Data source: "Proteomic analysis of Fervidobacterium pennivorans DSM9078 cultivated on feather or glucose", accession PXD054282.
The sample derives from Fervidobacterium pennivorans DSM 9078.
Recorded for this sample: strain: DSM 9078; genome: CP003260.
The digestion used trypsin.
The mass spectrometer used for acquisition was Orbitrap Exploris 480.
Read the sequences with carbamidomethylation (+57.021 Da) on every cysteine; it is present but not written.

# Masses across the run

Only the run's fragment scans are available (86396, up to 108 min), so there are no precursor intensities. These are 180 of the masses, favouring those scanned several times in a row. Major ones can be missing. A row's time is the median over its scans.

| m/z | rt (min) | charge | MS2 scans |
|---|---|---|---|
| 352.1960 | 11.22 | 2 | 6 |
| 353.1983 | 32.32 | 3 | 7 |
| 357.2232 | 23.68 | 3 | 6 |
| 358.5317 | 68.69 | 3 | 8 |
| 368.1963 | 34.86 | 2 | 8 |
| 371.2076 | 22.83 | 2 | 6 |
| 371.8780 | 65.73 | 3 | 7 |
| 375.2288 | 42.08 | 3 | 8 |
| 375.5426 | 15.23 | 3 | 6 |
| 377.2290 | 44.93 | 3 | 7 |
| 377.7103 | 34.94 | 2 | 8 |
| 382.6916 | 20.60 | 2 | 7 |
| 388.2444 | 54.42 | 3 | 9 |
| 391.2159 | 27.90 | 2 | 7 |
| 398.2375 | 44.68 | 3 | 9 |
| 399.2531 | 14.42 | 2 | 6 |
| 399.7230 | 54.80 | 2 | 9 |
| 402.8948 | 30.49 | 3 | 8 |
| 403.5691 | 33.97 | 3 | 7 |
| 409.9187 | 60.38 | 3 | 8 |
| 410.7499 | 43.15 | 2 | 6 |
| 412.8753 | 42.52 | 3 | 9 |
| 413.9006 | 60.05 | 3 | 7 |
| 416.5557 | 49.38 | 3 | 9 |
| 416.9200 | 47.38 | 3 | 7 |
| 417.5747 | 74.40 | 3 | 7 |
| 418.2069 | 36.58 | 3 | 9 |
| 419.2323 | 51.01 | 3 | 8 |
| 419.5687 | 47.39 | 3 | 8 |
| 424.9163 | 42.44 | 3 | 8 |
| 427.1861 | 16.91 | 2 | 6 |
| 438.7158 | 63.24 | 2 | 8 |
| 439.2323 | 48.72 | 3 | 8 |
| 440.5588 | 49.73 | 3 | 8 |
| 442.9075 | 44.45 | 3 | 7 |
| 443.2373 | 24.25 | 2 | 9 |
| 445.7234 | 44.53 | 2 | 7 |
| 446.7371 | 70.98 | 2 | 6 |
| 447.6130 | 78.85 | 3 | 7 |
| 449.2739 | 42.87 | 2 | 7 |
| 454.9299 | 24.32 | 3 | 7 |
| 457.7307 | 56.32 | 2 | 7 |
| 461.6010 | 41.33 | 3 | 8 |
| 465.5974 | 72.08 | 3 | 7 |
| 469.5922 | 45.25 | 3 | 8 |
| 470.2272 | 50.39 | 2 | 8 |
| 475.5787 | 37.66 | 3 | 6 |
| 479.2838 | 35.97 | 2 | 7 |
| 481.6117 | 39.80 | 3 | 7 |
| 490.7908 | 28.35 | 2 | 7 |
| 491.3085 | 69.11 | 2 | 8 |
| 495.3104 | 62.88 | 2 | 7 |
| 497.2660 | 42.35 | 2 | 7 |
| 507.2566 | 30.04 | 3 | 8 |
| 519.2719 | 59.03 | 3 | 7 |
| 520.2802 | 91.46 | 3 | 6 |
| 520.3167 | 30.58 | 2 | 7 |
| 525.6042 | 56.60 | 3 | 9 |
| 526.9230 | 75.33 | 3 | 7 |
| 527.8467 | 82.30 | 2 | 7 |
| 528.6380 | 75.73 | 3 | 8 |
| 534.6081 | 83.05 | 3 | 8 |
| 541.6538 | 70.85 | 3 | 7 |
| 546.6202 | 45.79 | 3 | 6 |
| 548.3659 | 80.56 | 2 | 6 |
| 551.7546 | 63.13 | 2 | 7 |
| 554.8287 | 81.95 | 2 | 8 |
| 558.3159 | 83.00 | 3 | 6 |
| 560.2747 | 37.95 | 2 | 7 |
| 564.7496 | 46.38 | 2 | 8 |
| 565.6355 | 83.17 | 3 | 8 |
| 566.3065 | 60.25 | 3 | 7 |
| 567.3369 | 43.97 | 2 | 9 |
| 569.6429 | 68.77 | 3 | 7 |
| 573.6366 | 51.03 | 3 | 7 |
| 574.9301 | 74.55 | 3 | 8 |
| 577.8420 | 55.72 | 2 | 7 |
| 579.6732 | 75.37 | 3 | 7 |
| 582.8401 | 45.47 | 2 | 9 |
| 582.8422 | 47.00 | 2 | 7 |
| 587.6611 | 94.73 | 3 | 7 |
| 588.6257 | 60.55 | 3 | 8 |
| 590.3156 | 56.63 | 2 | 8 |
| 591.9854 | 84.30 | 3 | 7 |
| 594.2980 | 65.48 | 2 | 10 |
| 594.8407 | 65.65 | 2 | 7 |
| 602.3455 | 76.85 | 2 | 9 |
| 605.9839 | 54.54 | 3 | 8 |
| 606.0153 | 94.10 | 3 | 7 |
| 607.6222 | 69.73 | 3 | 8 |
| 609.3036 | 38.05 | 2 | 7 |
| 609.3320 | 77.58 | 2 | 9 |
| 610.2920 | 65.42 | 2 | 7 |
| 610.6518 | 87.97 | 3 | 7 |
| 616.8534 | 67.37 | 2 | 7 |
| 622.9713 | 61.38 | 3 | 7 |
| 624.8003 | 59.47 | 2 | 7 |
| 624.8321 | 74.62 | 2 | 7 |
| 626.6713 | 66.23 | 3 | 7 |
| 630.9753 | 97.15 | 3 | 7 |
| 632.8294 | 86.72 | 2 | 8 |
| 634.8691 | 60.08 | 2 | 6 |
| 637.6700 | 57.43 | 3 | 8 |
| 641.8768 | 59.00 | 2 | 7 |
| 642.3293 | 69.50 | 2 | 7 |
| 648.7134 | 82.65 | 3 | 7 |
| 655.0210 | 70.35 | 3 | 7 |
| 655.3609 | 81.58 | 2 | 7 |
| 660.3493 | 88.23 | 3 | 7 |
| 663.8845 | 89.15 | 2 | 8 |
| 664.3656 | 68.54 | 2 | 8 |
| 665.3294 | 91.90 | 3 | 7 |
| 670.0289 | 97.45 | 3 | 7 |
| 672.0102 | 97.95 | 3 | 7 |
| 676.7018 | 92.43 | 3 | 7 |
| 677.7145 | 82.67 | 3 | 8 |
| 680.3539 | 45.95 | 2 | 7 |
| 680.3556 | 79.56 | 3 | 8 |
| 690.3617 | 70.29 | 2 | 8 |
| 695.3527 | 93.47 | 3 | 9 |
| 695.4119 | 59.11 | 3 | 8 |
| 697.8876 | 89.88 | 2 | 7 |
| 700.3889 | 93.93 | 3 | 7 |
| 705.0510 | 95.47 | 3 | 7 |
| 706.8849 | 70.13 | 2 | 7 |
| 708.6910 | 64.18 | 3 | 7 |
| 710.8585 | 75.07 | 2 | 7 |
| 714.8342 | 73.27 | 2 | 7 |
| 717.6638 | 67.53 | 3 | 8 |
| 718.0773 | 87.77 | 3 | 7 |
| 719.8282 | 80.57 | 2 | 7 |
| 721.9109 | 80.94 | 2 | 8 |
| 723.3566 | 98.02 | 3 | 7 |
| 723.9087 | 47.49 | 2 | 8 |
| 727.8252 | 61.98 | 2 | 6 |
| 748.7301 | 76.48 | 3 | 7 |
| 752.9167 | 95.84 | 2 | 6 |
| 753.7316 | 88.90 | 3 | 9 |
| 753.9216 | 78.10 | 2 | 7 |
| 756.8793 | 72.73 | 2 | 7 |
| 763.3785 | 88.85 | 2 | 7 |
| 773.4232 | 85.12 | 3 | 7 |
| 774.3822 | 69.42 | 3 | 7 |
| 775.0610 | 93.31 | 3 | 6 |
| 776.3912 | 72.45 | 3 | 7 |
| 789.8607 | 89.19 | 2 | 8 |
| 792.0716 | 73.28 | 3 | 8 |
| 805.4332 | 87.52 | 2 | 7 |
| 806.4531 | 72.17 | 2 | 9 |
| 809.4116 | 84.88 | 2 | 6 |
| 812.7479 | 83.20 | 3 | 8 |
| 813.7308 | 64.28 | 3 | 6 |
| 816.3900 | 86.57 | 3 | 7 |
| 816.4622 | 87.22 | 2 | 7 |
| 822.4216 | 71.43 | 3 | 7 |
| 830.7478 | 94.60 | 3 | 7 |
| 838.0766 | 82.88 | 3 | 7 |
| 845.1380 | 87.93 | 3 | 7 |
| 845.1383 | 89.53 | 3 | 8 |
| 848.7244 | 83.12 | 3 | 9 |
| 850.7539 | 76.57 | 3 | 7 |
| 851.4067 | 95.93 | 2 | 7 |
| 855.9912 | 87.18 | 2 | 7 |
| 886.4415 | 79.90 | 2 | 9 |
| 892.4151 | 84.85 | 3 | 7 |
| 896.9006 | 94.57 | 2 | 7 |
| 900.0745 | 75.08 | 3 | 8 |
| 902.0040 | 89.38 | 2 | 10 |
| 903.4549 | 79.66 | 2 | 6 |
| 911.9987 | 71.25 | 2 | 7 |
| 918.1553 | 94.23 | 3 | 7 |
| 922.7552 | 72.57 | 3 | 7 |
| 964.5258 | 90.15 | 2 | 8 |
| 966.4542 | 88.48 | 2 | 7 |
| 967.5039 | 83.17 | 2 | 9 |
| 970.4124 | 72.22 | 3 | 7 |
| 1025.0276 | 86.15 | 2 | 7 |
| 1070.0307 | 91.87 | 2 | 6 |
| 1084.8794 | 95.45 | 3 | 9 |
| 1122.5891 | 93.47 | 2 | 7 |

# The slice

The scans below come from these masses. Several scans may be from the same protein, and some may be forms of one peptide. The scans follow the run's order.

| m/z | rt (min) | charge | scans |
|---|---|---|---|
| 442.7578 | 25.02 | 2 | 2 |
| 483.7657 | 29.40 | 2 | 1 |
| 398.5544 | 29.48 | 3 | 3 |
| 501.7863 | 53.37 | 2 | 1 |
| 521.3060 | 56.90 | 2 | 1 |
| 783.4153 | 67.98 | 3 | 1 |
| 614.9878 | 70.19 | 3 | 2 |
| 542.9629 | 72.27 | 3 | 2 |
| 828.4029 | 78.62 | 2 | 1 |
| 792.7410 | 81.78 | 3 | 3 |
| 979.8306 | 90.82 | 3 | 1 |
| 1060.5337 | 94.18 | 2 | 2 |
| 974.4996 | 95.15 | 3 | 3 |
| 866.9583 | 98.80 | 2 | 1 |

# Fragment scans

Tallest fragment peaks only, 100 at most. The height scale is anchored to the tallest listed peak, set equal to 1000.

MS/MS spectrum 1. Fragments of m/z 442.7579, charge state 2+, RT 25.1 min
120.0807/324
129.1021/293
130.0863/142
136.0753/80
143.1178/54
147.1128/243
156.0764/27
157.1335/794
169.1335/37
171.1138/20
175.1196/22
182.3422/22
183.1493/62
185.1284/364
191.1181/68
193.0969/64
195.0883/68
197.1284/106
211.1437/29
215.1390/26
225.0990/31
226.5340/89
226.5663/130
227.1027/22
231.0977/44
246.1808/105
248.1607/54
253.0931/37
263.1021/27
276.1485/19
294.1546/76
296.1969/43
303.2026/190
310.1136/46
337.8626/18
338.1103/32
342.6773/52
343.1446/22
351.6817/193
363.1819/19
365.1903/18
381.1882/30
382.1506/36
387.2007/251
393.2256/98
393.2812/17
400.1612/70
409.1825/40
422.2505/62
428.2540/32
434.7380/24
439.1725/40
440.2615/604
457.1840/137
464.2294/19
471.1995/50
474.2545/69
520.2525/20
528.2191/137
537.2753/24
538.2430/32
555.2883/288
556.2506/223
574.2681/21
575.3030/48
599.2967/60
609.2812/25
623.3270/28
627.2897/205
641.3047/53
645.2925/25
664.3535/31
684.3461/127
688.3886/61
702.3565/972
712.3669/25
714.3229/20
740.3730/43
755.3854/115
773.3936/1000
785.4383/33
Peak labels: 129.1021 [y1-H2O]; 130.0863 [y1-NH3]; 147.1128 [y1]; 169.1335 [a2]; 197.1284 [b2]; 248.1607 [y2]; 393.2256 [y7 2+]; 474.2545 [y4]; 575.3030 [y5]; 688.3886 [y6]; 785.4383 [y7]
Proposed sequence: VPLTPETK
Estimated probability: 85%

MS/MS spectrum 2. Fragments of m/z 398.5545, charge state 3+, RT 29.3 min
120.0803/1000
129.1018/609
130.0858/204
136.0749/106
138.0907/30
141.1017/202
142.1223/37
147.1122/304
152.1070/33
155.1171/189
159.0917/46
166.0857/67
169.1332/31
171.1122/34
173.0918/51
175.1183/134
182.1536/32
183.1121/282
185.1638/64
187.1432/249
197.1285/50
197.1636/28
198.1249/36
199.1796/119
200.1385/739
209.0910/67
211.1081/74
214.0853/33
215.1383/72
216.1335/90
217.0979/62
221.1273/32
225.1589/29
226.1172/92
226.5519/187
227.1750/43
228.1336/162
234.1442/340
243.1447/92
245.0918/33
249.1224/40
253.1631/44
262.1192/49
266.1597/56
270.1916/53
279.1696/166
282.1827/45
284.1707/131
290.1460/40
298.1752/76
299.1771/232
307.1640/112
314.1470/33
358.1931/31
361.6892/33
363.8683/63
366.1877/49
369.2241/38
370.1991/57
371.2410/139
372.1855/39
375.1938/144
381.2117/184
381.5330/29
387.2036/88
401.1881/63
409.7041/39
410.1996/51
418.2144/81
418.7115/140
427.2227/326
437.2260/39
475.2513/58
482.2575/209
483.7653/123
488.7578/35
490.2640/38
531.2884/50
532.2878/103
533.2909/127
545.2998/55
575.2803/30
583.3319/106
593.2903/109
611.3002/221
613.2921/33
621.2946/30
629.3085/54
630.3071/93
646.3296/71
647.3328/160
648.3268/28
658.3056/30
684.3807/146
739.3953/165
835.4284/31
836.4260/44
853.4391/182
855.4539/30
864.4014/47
Peak labels: 120.0803 [immonium F]; 129.1018 [y1-H2O]; 130.0858 [y1-NH3]; 147.1122 [y1]; 199.1796 [int LI-CO]; 200.1385 [a2]; 211.1081 [b2-NH3]; 216.1335 [y2-H2O]; 221.1273 [int TF-CO]; 227.1750 [int LI]; 228.1336 [b2]; 234.1442 [y2]; 243.1447 [int NK]; 249.1224 [int TF]; 361.6892 [y6-NH3 2+]; 370.1991 [y6 2+]; 372.1855 [int NKE]; 381.2117 [y3]; 418.2144 [y7-H2O 2+]; 418.7115 [y7-NH3 2+]; 427.2227 [y7 2+]; 475.2513 [y8-NH3 2+]; 482.2575 [y4]; 483.7653 [y8 2+]; 593.2903 [y5-H2O]; 611.3002 [y5]; 739.3953 [y6]; 835.4284 [y7-H2O]; 853.4391 [y7]
Proposed sequence: NLINKETFSK
Estimated probability: 99%

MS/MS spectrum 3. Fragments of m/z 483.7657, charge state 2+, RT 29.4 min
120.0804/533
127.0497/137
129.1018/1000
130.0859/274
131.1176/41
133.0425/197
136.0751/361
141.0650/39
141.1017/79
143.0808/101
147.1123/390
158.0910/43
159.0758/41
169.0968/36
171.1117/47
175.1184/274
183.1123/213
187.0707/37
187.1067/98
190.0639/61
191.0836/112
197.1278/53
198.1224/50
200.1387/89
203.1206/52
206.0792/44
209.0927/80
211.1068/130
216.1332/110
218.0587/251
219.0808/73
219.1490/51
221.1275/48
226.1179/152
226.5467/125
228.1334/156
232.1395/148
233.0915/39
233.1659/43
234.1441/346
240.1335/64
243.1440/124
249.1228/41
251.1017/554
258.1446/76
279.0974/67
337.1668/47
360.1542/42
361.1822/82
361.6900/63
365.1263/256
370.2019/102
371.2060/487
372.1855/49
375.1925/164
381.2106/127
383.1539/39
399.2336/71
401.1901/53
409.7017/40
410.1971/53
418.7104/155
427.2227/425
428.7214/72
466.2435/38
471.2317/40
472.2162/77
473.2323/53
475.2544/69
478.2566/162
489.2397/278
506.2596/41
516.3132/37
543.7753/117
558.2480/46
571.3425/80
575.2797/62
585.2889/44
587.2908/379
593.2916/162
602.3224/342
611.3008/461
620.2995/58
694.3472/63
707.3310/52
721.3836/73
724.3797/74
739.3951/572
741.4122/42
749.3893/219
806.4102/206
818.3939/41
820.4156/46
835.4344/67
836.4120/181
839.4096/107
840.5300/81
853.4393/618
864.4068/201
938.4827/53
Compared with scan 2, this peptide measures about 227.12 Da lighter. The peaks in common include that scan's y1, y2, y3, y5, y6, y6 2+, y7 and y7 2+.
Peak labels: 120.0804 [immonium F]; 129.1018 [y1-H2O]; 130.0859 [y1-NH3]; 147.1123 [y1]; 200.1387 [a2]; 211.1068 [b2-NH3]; 216.1332 [y2-H2O]; 228.1334 [b2]; 234.1441 [y2]; 361.6900 [y6-NH3 2+]; 370.2019 [y6 2+]; 372.1855 [int NKE]; 381.2106 [y3]; 418.7104 [y7-NH3 2+]; 427.2227 [y7 2+]; 473.2323 [int NKET]; 475.2544 [prec-NH3 2+]; 506.2596 [int KETF]; 593.2916 [y5-H2O]; 611.3008 [y5]; 721.3836 [y6-H2O]; 739.3951 [y6]; 820.4156 [b7]; 835.4344 [y7-H2O]; 836.4120 [y7-NH3]; 853.4393 [y7]
Proposed sequence: INKETFSK
Estimated probability: 99%

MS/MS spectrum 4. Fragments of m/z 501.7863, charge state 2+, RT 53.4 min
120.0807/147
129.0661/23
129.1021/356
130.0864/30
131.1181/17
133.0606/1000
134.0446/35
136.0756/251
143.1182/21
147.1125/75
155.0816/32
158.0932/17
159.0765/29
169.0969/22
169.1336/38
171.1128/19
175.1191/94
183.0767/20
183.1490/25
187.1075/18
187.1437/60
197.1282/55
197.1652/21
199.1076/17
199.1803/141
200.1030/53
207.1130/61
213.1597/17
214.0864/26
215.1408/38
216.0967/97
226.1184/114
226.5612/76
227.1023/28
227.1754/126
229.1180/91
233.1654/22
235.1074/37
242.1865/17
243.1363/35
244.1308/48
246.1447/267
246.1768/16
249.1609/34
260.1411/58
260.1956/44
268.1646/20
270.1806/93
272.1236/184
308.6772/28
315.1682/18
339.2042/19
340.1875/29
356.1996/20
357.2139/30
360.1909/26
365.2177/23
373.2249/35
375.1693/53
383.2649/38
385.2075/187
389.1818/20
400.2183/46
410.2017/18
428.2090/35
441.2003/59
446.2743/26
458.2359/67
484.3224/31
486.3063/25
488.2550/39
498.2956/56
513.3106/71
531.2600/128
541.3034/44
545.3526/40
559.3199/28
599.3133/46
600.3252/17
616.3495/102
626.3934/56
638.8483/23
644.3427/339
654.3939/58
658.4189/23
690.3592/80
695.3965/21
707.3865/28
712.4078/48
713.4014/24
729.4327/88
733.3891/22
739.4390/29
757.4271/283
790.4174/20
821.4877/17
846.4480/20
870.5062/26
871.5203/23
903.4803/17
Peak labels: 133.0606 [y1]; 229.1180 [y2-NH3]; 246.1447 [y2]; 260.1411 [b2]; 270.1806 [int GVI]; 272.1236 [int DGV]; 375.1693 [b3]; 383.2649 [int GVII]; 385.2075 [int DGVI]; 400.2183 [int KDGV]; 531.2600 [b5]; 616.3495 [a6]; 644.3427 [b6]; 729.4327 [a7]; 757.4271 [b7]; 870.5062 [b8]; 871.5203 [y8]
Proposed sequence: MKDGVIIIN
Estimated probability: 99%

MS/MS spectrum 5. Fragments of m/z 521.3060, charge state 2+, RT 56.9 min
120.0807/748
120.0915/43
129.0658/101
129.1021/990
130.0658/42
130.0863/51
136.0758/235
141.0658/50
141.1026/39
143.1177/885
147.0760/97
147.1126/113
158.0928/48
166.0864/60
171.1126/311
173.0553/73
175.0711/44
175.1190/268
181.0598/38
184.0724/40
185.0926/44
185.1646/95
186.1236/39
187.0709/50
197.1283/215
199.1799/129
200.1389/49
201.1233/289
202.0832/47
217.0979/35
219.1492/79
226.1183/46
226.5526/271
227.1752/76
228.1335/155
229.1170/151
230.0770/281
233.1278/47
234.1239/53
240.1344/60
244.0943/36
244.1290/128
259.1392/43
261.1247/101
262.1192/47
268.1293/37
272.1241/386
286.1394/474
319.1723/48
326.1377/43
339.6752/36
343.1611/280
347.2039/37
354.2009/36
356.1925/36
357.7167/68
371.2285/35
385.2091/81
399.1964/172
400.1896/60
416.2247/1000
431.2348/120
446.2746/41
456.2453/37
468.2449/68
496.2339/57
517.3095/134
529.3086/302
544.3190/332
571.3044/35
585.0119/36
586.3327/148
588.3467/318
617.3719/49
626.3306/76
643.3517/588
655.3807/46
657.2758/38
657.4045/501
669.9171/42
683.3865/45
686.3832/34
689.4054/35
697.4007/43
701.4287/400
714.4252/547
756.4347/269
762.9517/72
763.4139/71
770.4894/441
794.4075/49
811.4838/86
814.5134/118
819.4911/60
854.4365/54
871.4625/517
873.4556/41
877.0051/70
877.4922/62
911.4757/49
Peak labels: 158.0928 [y1-NH3]; 173.0553 [b2]; 175.1190 [y1]; 244.1290 [a3]; 272.1241 [b3]; 385.2091 [b4]; 431.2348 [y4]; 544.3190 [y5]; 657.4045 [y6]; 770.4894 [y7]
Proposed sequence: DGVIIINAAR
Estimated probability: 99%
Probably co-isolated: GIDLNIPSGR (2+), giving 171.1126 [b2]; 286.1394 [b3]; 319.1723 [y3]; 416.2247 [y4]; 529.3086 [y5]; 643.3517 [y6]; 756.4347 [y7]; 871.4625 [y8]

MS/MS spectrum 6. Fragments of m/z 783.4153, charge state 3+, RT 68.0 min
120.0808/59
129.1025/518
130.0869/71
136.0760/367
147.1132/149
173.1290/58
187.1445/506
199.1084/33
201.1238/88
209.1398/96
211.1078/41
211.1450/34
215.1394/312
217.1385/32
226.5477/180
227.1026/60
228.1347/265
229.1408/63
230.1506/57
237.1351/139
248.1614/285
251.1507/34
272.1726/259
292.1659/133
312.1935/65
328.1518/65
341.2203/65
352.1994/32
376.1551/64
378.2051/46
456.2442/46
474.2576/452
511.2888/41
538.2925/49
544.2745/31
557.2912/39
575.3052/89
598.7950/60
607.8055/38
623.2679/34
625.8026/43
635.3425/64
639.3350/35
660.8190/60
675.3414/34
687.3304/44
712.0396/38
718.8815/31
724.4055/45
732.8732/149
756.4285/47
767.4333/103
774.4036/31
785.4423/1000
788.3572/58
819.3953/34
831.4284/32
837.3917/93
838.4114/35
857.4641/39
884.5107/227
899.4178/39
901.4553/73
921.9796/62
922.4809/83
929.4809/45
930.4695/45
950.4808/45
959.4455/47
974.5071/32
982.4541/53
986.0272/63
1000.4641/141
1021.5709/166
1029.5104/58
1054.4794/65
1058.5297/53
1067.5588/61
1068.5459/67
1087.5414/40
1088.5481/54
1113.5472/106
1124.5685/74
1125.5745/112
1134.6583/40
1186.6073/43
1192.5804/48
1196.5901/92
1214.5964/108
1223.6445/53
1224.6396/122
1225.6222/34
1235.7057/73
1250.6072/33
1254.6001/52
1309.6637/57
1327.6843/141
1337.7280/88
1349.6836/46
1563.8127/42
Compared with scan 1, this peptide measures about 1463.72 Da heavier. Recurring here: scan 1's y1, y2, y4, y5 and y7.
Peak labels: 129.1025 [y1-H2O]; 130.0869 [y1-NH3]; 136.0760 [immonium Y]; 147.1132 [y1]; 187.1445 [a2]; 199.1084 [int TP]; 209.1398 [int HV-CO]; 211.1450 [int PL]; 215.1394 [b2]; 227.1026 [int PE]; 230.1506 [y2-H2O]; 237.1351 [int HV]; 248.1614 [y2]; 251.1507 [int IH]; 292.1659 [int YK]; 312.1935 [int PLT]; 328.1518 [int TPE]; 352.1994 [int TIH]; 378.2051 [b3]; 456.2442 [y4-H2O]; 474.2576 [y4]; 511.2888 [y9 2+]; 538.2925 [int PLTPE]; 557.2912 [y5-H2O]; 575.3052 [y5]; 598.7950 [b10-H2O 2+]; 607.8055 [b10 2+]; 635.3425 [b5]; 639.3350 [int PLTPET]; 712.0396 [y18 3+]; 732.8732 [b12 2+]; 756.4285 [y13 2+]; 767.4333 [y7-H2O]; 785.4423 [y7]; 819.3953 [b7-H2O]; 857.4641 [y15 2+]; 884.5107 [y8]; 921.9796 [y16 2+]; 922.4809 [y16 2+ 13C]; 929.4809 [b16-NH3 2+]; 982.4541 [b8-H2O]; 986.0272 [y17 2+]; 1000.4641 [b8]; 1021.5709 [y9]; 1067.5588 [y18 2+]; 1113.5472 [b9]; 1134.6583 [y10]; 1186.6073 [a10]; 1196.5901 [b10-H2O]; 1214.5964 [b10]; 1235.7057 [y11]; 1309.6637 [b11-H2O]; 1327.6843 [b11]; 1563.8127 [b13]
Proposed sequence: TLYKESDYITIHVPLTPETK
Estimated probability: 99%

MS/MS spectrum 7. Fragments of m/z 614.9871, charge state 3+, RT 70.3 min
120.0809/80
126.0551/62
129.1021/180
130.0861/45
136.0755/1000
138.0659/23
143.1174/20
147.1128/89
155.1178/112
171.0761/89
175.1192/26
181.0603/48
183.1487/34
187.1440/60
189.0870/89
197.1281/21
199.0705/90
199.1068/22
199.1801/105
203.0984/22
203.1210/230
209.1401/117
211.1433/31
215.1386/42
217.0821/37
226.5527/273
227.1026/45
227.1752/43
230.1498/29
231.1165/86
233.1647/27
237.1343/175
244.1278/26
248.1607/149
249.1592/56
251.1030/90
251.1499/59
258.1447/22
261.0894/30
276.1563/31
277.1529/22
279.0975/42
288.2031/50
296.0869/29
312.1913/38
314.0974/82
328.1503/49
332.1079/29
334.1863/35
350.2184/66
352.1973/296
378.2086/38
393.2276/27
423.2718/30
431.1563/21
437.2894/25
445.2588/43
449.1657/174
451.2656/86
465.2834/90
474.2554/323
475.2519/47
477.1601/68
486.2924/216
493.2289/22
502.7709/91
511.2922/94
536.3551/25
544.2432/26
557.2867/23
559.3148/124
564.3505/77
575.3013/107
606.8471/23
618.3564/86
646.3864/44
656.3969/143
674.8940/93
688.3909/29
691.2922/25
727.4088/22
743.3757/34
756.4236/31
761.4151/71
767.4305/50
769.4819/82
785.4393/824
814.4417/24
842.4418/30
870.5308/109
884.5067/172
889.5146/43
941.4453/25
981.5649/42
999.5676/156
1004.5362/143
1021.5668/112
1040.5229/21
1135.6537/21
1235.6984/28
Relative to scan 6, the neutral mass is about 505.28 Da lighter. Shared peaks include that scan's y4, y5, y7, y8, y9, y9 2+, y11 and y13 2+.
Peak labels: 129.1021 [y1-H2O]; 130.0861 [y1-NH3]; 136.0755 [immonium Y]; 147.1128 [y1]; 183.1487 [int PL-CO]; 187.1440 [int IT-CO]; 189.0870 [a2]; 197.1281 [int VP]; 199.0705 [b2-H2O]; 199.1068 [int TP]; 209.1401 [int HV-CO]; 211.1433 [int PL]; 215.1386 [int IT]; 217.0821 [b2]; 227.1026 [int PE]; 230.1498 [y2-H2O]; 237.1343 [int HV]; 248.1607 [y2]; 249.1592 [int YI-CO]; 251.1030 [int DY-CO]; 251.1499 [int IH]; 277.1529 [int YI]; 279.0975 [int DY]; 312.1913 [int PLT]; 314.0974 [b3-H2O]; 328.1503 [int TPE]; 332.1079 [b3]; 334.1863 [int HVP]; 350.2184 [int IHV]; 352.1973 [int TIH]; 393.2276 [y7 2+]; 451.2656 [int TIHV]; 465.2834 [int ITIH]; 474.2554 [y4]; 477.1601 [b4-H2O]; 493.2289 [int DYIT]; 502.7709 [y9-NH3 2+]; 511.2922 [y9 2+]; 557.2867 [y5-H2O]; 559.3148 [y10-NH3 2+]; 575.3013 [y5]; 618.3564 [y11 2+]; 674.8940 [y12 2+]; 688.3909 [y6]; 691.2922 [b6-H2O]; 756.4236 [y13 2+]; 767.4305 [y7-H2O]; 785.4393 [y7]; 884.5067 [y8]; 941.4453 [b8-H2O]; 1004.5362 [y9-NH3]; 1021.5668 [y9]; 1235.6984 [y11]
Proposed sequence: ESDYITIHVPLTPETK
Estimated probability: 99%
Probably co-isolated: VMETLGLPIEK (2+), giving 231.1165 [b2]; 276.1563 [y2]; 486.2924 [y4]; 656.3969 [y6]; 769.4819 [y7]; 870.5308 [y8]; 999.5676 [y9]

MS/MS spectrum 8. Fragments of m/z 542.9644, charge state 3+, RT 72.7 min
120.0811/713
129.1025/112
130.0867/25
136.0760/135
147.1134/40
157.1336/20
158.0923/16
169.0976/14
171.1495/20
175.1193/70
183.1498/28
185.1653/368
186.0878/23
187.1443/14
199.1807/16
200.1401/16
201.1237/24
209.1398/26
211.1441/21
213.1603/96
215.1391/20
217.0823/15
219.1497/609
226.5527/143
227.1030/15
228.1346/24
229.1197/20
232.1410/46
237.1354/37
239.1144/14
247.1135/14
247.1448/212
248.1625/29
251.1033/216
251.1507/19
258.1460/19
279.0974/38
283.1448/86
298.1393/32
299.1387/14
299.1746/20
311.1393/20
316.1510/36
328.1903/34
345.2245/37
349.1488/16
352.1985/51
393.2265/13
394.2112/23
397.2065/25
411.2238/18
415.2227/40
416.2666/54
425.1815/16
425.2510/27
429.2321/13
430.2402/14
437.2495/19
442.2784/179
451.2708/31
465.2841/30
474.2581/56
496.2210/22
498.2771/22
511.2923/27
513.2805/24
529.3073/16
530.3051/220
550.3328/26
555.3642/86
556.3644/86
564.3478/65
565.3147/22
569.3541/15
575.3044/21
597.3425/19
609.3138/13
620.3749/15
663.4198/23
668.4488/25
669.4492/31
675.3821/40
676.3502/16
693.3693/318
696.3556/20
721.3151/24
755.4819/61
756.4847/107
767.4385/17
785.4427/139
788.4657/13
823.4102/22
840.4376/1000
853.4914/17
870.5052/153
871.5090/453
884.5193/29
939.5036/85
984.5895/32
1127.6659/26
Compared with scan 7, the neutral mass is about 216.07 Da lighter. The peaks in common include that scan's y1, y2, y4, y5, y7, y7 2+, y8 and y9 2+.
Peak labels: 129.1025 [y1-H2O]; 130.0867 [y1-NH3]; 136.0760 [immonium Y]; 147.1134 [y1]; 229.1197 [y4-NH3 2+]; 248.1625 [y2]; 251.1033 [a2]; 279.0974 [b2]; 393.2265 [y7 2+]; 474.2581 [y4]; 511.2923 [y9 2+]; 575.3044 [y5]; 767.4385 [y7-H2O]; 785.4427 [y7]; 884.5193 [y8]; 939.5036 [b8]
Proposed sequence: DYITIHVPLTPETK
Estimated probability: 85%

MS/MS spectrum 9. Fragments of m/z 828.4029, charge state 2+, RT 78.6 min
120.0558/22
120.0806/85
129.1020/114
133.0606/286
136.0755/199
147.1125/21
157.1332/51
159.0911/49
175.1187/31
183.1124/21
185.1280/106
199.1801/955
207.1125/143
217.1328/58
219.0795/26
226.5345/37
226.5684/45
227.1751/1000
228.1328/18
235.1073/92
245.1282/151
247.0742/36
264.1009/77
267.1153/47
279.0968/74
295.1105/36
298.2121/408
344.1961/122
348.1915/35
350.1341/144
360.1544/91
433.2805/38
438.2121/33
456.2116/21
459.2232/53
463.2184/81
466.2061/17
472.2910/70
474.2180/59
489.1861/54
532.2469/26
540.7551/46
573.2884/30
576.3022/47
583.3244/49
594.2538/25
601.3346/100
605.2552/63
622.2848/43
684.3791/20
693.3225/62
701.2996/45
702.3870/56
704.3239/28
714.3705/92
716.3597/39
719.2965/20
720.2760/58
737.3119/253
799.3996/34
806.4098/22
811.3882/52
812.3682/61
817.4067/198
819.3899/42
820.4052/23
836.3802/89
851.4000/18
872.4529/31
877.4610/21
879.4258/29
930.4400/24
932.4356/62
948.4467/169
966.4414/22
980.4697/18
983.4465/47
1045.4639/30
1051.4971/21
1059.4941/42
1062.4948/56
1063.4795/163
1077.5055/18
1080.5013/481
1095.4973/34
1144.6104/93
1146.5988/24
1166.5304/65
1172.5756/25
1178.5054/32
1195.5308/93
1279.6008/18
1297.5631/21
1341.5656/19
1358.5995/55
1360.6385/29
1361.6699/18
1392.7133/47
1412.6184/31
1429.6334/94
Peak labels: 120.0806 [immonium F]; 133.0606 [y1]; 136.0755 [immonium Y]; 157.1332 [int LA-CO]; 185.1280 [int LA]; 199.1801 [a2]; 207.1125 [int AY-CO]; 217.1328 [int PF-CO]; 227.1751 [b2]; 235.1073 [int AY]; 245.1282 [int PF]; 247.0742 [y2-NH3]; 264.1009 [y2]; 279.0968 [int YD]; 298.2121 [b3]; 344.1961 [int PFV]; 348.1915 [int LAY]; 350.1341 [int AYD]; 360.1544 [int DPF]; 459.2232 [int DPFV]; 463.2184 [int LAYD]; 472.2910 [int PFVK]; 474.2180 [int KETD]; 532.2469 [y9-NH3 2+]; 540.7551 [y9 2+]; 576.3022 [b5]; 601.3346 [int PFVKE]; 719.2965 [y6-H2O]; 737.3119 [y6]; 819.3899 [prec-H2O 2+]; 836.3802 [y7]; 983.4465 [y8]; 1062.4948 [y9-H2O]; 1063.4795 [y9-NH3]; 1080.5013 [y9]; 1178.5054 [y10-NH3]; 1195.5308 [y10]; 1341.5656 [y11-NH3]; 1358.5995 [y11]; 1392.7133 [b12]; 1429.6334 [y12]
Proposed sequence: ILAYDPFVKETDMN
Estimated probability: 99%

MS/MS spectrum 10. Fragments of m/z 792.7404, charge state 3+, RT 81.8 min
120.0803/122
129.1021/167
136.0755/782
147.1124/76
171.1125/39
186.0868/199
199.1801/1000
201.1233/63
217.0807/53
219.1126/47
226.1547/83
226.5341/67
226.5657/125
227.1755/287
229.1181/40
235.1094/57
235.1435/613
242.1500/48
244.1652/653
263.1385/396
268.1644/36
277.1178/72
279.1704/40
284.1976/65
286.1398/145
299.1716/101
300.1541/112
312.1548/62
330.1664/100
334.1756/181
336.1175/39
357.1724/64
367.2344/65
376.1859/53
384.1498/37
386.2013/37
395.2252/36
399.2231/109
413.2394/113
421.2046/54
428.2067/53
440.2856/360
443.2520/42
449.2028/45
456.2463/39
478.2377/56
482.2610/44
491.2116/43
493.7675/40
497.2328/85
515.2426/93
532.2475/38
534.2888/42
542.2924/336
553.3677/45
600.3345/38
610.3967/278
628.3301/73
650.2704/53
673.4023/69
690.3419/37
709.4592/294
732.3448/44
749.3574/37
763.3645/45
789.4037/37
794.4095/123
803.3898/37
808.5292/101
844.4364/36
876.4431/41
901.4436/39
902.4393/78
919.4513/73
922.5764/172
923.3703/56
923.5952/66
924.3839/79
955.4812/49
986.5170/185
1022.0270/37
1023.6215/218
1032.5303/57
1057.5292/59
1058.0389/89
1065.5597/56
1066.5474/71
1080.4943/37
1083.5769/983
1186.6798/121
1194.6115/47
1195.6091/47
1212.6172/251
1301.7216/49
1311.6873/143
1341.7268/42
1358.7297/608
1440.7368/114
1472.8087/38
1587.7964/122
Peak labels: 120.0803 [immonium F]; 129.1021 [y1-H2O]; 136.0755 [immonium Y]; 147.1124 [y1]; 235.1435 [a2]; 242.1500 [int AGL]; 263.1385 [b2]; 286.1398 [int GLD]; 334.1756 [b3]; 376.1859 [int VFE]; 386.2013 [y6-NH3 2+]; 491.2116 [int DVFE]; 493.7675 [y8 2+]; 542.2924 [y9 2+]; 673.4023 [y5]; 690.3419 [b7]; 789.4037 [b8]; 794.4095 [y13 2+]; 901.4436 [y15 2+]; 986.5170 [y8]; 1022.0270 [y18 2+]; 1057.5292 [y19 2+]; 1058.0389 [y19 2+ 13C]; 1065.5597 [y9-H2O]; 1066.5474 [y9-NH3]; 1083.5769 [y9]; 1194.6115 [y10-H2O]; 1195.6091 [y10-NH3]; 1212.6172 [y10]; 1311.6873 [y11]; 1440.7368 [y12]; 1587.7964 [y13]
Proposed sequence: VYAAGLDVFEVEPPTDELRQK
Estimated probability: 99%
Probably co-isolated: IIGDYTNVVGLPVPK (2+), giving 227.1755 [b2]; 244.1652 [y2]; 284.1976 [b3]; 399.2231 [b4]; 440.2856 [y4]; 553.3677 [y5]; 709.4592 [y7]; 808.5292 [y8]; 876.4431 [b8]; 922.5764 [y9]; 1023.6215 [y10]; 1032.5303 [b10]; 1186.6798 [y11]; 1358.7297 [y13]

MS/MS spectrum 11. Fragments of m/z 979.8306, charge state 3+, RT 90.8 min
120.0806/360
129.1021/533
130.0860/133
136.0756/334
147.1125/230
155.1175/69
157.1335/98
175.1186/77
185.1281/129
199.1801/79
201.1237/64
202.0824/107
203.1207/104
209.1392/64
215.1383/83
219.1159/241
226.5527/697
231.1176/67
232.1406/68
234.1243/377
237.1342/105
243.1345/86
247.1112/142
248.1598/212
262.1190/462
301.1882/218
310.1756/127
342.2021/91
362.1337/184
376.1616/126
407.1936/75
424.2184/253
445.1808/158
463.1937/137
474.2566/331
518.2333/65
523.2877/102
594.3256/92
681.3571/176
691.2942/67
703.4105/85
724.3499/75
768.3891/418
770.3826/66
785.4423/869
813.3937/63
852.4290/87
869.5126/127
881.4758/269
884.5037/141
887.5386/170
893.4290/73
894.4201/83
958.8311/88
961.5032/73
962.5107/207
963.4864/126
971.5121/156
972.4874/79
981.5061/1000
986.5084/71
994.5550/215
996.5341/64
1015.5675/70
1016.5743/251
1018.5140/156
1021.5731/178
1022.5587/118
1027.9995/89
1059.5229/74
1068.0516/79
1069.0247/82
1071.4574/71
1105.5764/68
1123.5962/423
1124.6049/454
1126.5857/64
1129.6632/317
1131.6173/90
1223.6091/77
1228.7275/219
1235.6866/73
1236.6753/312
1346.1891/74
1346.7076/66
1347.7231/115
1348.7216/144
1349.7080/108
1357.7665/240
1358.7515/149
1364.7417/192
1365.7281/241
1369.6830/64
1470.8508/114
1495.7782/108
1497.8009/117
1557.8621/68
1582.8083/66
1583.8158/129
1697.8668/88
Against scan 6, the neutral mass is about 589.25 Da heavier. Recurring here: that scan's y1, y2, y4, y7, y8, y9 and y11.
Peak labels: 129.1021 [y1-H2O]; 130.0860 [y1-NH3]; 136.0756 [immonium Y]; 147.1125 [y1]; 219.1159 [a2]; 247.1112 [b2]; 248.1598 [y2]; 362.1337 [b3]; 474.2566 [y4]; 691.2942 [b6]; 785.4423 [y7]; 884.5037 [y8]; 893.4290 [b15-H2O 2+]; 1021.5731 [y9]; 1223.6091 [b21-H2O 2+]; 1235.6866 [y11]; 1346.1891 [y23 2+]
Proposed sequence: M(ox)VDLDTLYKESDYITIHVPLTPETK
Estimated probability: 90%

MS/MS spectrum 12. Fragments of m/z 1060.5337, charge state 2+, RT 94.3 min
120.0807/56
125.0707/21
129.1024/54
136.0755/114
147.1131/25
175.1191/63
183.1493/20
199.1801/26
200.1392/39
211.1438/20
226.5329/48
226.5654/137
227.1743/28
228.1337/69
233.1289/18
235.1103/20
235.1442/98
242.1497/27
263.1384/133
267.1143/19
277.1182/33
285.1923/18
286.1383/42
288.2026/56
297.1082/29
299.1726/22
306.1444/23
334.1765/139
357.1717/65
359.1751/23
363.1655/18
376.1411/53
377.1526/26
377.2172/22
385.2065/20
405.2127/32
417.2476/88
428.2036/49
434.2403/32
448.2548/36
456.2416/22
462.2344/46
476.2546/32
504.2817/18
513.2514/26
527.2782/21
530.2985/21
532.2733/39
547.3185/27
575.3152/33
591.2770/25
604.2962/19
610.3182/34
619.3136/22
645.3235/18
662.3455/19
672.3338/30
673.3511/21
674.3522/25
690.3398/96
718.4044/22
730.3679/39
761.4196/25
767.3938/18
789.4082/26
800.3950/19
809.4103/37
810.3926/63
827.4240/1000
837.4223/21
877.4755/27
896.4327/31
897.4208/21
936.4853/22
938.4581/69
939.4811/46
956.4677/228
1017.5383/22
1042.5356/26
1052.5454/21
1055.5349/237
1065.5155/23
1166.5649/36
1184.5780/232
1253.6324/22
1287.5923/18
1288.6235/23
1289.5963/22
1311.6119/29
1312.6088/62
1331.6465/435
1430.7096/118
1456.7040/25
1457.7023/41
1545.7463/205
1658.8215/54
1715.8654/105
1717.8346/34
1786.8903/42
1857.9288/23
Compared with scan 10, the neutral mass is about 256.15 Da lighter. Shared peaks include scan 10's b2, b3, b7 and b8. Moved by the same mass: that scan's y5 to 417.2476 (y3 here), y8 to 730.3679 (y6 here), y9 to 827.4240 (y7 here), y10 to 956.4677 (y8 here), y11 to 1055.5349 (y9 here).
Peak labels: 120.0807 [immonium F]; 136.0755 [immonium Y]; 175.1191 [y1]; 235.1442 [a2]; 242.1497 [int AGL]; 263.1384 [b2]; 277.1182 [int FE]; 286.1383 [int GLD]; 288.2026 [y2]; 306.1444 [int YAA]; 334.1765 [b3]; 363.1655 [int YAAG]; 377.2172 [a4]; 385.2065 [int GLDV]; 405.2127 [b4]; 417.2476 [y3]; 434.2403 [a5]; 462.2344 [b5]; 532.2733 [y4]; 575.3152 [b6]; 662.3455 [a7]; 672.3338 [b7-H2O]; 690.3398 [b7]; 730.3679 [y6]; 761.4196 [a8]; 789.4082 [b8]; 809.4103 [y7-H2O]; 810.3926 [y7-NH3]; 827.4240 [y7]; 936.4853 [b9]; 938.4581 [y8-H2O]; 956.4677 [y8]; 1055.5349 [y9]; 1065.5155 [b10]; 1166.5649 [y10-H2O]; 1184.5780 [y10]; 1331.6465 [y11]; 1430.7096 [y12]; 1545.7463 [y13]; 1658.8215 [y14]; 1715.8654 [y15]; 1786.8903 [y16]; 1857.9288 [y17]
Proposed sequence: VYAAGLDVFEVEPPTDELR
Estimated probability: 99%

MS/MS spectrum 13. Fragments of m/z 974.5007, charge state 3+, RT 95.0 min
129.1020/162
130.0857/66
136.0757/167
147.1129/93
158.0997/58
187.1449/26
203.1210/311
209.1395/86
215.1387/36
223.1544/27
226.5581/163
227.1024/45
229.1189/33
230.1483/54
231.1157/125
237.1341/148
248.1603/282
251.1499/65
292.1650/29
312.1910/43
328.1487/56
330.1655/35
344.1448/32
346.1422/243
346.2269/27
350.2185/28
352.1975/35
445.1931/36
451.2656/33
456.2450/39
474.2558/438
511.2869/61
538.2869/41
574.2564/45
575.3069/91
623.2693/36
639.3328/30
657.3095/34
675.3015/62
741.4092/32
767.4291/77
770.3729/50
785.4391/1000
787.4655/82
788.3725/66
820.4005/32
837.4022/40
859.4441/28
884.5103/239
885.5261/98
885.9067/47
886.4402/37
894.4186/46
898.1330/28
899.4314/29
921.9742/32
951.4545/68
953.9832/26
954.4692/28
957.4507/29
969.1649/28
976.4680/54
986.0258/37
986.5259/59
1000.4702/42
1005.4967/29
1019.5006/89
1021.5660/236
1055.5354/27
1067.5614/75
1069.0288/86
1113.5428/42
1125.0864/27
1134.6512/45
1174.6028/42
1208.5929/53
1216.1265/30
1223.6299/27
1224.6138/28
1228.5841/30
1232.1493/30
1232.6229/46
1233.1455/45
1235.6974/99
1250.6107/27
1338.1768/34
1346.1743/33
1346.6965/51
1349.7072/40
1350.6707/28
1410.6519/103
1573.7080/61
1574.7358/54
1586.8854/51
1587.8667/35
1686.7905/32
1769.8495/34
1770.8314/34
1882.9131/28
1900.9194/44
Relative to scan 11, the neutral mass is about 15.99 Da lighter. The peaks in common include scan 11's y1, y2, y4, y7, y8, y9, y11 and y23 2+. Moved by the same mass: that scan's b2 to 231.1157, b3 to 346.1422, b6 to 675.3015.
Peak labels: 129.1020 [y1-H2O]; 130.0857 [y1-NH3]; 136.0757 [immonium Y]; 147.1129 [y1]; 187.1449 [int TL-CO]; 203.1210 [a2]; 209.1395 [int HV-CO]; 215.1387 [int TL]; 223.1544 [int IH-CO]; 227.1024 [int PE]; 229.1189 [y4-NH3 2+]; 230.1483 [y2-H2O]; 231.1157 [b2]; 237.1341 [int HV]; 248.1603 [y2]; 251.1499 [int IH]; 292.1650 [int YK]; 312.1910 [int PLT]; 328.1487 [int TPE]; 330.1655 [int LDT]; 344.1448 [int DLD]; 346.1422 [b3]; 350.2185 [int IHV]; 352.1975 [int TIH]; 445.1931 [int DLDT]; 451.2656 [int TIHV]; 456.2450 [y4-H2O]; 474.2558 [y4]; 511.2869 [y9 2+]; 538.2869 [int PLTPE]; 574.2564 [b5]; 575.3069 [y5]; 639.3328 [int PLTPET]; 675.3015 [b6]; 767.4291 [y7-H2O]; 770.3729 [b7-H2O]; 785.4391 [y7]; 884.5103 [y8]; 885.9067 [b15-NH3 2+]; 894.4186 [b15 2+]; 921.9742 [y16 2+]; 951.4545 [b8]; 986.0258 [y17 2+]; 986.5259 [y17 2+ 13C]; 1019.5006 [b17 2+]; 1021.5660 [y9]; 1067.5614 [y18 2+]; 1069.0288 [b18 2+]; 1134.6512 [y10]; 1208.5929 [b10]; 1223.6299 [y21-NH3 2+]; 1224.6138 [b21 2+]; 1232.1493 [y21 2+]; 1235.6974 [y11]; 1346.1743 [y23 2+]; 1410.6519 [b12]; 1573.7080 [b13]; 1686.7905 [b14]; 1769.8495 [b15-H2O]; 1770.8314 [b15-NH3]; 1882.9131 [b16-H2O]; 1900.9194 [b16]
Proposed sequence: MVDLDTLYKESDYITIHVPLTPETK
Estimated probability: 99%

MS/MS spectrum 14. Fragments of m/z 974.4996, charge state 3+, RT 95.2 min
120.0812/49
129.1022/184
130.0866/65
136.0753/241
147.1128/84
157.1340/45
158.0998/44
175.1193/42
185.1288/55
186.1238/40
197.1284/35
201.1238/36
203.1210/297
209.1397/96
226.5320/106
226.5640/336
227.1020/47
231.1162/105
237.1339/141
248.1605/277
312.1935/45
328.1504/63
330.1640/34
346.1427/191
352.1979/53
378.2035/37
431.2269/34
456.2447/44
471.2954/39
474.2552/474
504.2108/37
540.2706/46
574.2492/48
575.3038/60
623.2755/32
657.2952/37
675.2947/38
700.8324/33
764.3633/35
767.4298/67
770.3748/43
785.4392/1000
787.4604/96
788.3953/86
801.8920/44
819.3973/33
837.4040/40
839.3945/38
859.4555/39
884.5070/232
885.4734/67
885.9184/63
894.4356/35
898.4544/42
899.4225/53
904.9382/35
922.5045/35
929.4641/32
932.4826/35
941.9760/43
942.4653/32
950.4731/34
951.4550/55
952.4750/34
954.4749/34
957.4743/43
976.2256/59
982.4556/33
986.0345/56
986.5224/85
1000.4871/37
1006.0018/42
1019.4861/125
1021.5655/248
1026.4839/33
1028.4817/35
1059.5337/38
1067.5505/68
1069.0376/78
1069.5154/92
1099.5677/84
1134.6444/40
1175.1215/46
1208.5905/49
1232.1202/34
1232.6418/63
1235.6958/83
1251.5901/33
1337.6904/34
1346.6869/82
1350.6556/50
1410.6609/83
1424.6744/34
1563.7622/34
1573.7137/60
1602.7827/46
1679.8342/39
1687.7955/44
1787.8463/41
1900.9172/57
The same precursor as scan 13 and at about the same time. Shared peaks include scan 13's y5, y7, y8, y9, y10, y11, y17 2+ and y18 2+.
Peak labels: 129.1022 [y1-H2O]; 130.0866 [y1-NH3]; 136.0753 [immonium Y]; 147.1128 [y1]; 197.1284 [int VP]; 203.1210 [a2]; 209.1397 [int HV-CO]; 227.1020 [int PE]; 231.1162 [b2]; 237.1339 [int HV]; 248.1605 [y2]; 312.1935 [int PLT]; 328.1504 [int TPE]; 330.1640 [int LDT]; 346.1427 [b3]; 352.1979 [int TIH]; 378.2035 [int TLY]; 456.2447 [y4-H2O]; 474.2552 [y4]; 540.2706 [b9 2+]; 574.2492 [b5]; 575.3038 [y5]; 657.2952 [b6-H2O]; 675.2947 [b6]; 767.4298 [y7-H2O]; 770.3748 [b7-H2O]; 785.4392 [y7]; 788.3953 [b7]; 859.4555 [y22 3+]; 884.5070 [y8]; 885.9184 [b15-NH3 2+]; 894.4356 [b15 2+]; 941.9760 [b16-H2O 2+]; 942.4653 [b16-NH3 2+]; 951.4550 [b8]; 986.0345 [y17 2+]; 1019.4861 [b17 2+]; 1021.5655 [y9]; 1067.5505 [y18 2+]; 1069.0376 [b18 2+]; 1134.6444 [y10]; 1208.5905 [b10]; 1232.1202 [y21 2+]; 1235.6958 [y11]; 1337.6904 [b23 2+]; 1410.6609 [b12]; 1573.7137 [b13]; 1787.8463 [b15]; 1900.9172 [b16]
Proposed sequence: MVDLDTLYKESDYITIHVPLTPETK
Estimated probability: 99%

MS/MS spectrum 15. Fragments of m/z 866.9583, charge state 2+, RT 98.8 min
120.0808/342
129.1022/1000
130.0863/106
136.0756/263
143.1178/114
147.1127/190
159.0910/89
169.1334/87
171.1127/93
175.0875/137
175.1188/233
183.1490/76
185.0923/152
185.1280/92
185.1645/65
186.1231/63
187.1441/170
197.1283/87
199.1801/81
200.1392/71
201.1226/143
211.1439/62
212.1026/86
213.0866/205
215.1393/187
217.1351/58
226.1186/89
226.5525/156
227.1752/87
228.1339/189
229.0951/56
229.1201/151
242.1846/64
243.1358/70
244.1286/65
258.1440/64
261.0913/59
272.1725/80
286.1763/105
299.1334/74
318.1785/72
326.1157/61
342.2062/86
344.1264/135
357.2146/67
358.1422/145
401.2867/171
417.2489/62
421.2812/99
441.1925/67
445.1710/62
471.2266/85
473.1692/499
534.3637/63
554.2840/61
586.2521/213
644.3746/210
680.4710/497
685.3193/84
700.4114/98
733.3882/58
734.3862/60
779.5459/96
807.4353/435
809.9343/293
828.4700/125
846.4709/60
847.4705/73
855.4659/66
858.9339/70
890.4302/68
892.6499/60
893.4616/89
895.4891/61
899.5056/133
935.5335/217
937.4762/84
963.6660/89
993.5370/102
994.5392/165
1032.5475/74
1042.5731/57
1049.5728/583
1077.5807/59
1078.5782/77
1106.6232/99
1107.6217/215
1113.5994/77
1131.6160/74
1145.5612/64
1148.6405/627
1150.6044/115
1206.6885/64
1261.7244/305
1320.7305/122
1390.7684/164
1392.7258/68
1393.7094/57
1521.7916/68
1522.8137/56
Peak labels: 129.1022 [y1-H2O]; 130.0863 [y1-NH3]; 136.0756 [immonium Y]; 147.1127 [y1]; 186.1231 [y2-H2O]; 200.1392 [a3]; 228.1339 [b3]; 318.1785 [y3]; 417.2489 [y4]; 809.9343 [y15 2+]; 893.4616 [y8]; 1077.5807 [y10]; 1078.5782 [y10 13C]; 1131.6160 [y11-NH3]; 1148.6405 [y11]; 1392.7258 [y13]
Proposed sequence: GGIIDEAALYEALVNGK
Estimated probability: 99%

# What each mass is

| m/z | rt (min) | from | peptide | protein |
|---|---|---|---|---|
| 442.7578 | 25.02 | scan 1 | VPLTPETK | Phosphoglycerate dehydrogenase-like oxidoreductase (H9UAD9) |
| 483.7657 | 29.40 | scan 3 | INKETFSK | Phosphoglycerate dehydrogenase-like oxidoreductase (H9UAD9) |
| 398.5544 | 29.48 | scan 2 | NLINKETFSK | Phosphoglycerate dehydrogenase-like oxidoreductase (H9UAD9) |
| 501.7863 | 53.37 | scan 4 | MKDGVIIIN | Phosphoglycerate dehydrogenase-like oxidoreductase (H9UAD9) |
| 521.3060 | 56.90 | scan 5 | DGVIIINAAR | Phosphoglycerate dehydrogenase-like oxidoreductase (H9UAD9) |
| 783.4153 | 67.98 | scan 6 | TLYKESDYITIHVPLTPETK | Phosphoglycerate dehydrogenase-like oxidoreductase (H9UAD9) |
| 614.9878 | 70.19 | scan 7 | ESDYITIHVPLTPETK | Phosphoglycerate dehydrogenase-like oxidoreductase (H9UAD9) |
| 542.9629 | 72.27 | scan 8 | DYITIHVPLTPETK | Phosphoglycerate dehydrogenase-like oxidoreductase (H9UAD9) |
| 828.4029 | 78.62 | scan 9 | ILAYDPFVKETDMN | Phosphoglycerate dehydrogenase-like oxidoreductase (H9UAD9) |
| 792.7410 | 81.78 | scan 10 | VYAAGLDVFEVEPPTDELRQK | Phosphoglycerate dehydrogenase-like oxidoreductase (H9UAD9) |
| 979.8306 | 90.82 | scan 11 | M(ox)VDLDTLYKESDYITIHVPLTPETK | Phosphoglycerate dehydrogenase-like oxidoreductase (H9UAD9) |
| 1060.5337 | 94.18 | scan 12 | VYAAGLDVFEVEPPTDELR | Phosphoglycerate dehydrogenase-like oxidoreductase (H9UAD9) |
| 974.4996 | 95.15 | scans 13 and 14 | MVDLDTLYKESDYITIHVPLTPETK | Phosphoglycerate dehydrogenase-like oxidoreductase (H9UAD9) |
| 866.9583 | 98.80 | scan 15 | GGIIDEAALYEALVNGK | Phosphoglycerate dehydrogenase-like oxidoreductase (H9UAD9) |

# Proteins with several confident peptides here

- Scans 1, 2, 3, 4, 5, 6, 7, 8, 9, 10, 11, 12, 13, 14 and 15: 13 peptides of Phosphoglycerate dehydrogenase-like oxidoreductase (Ferpe_0341, H9UAD9). These scans cover residues 165-178 and 181-265 of its 302 residues.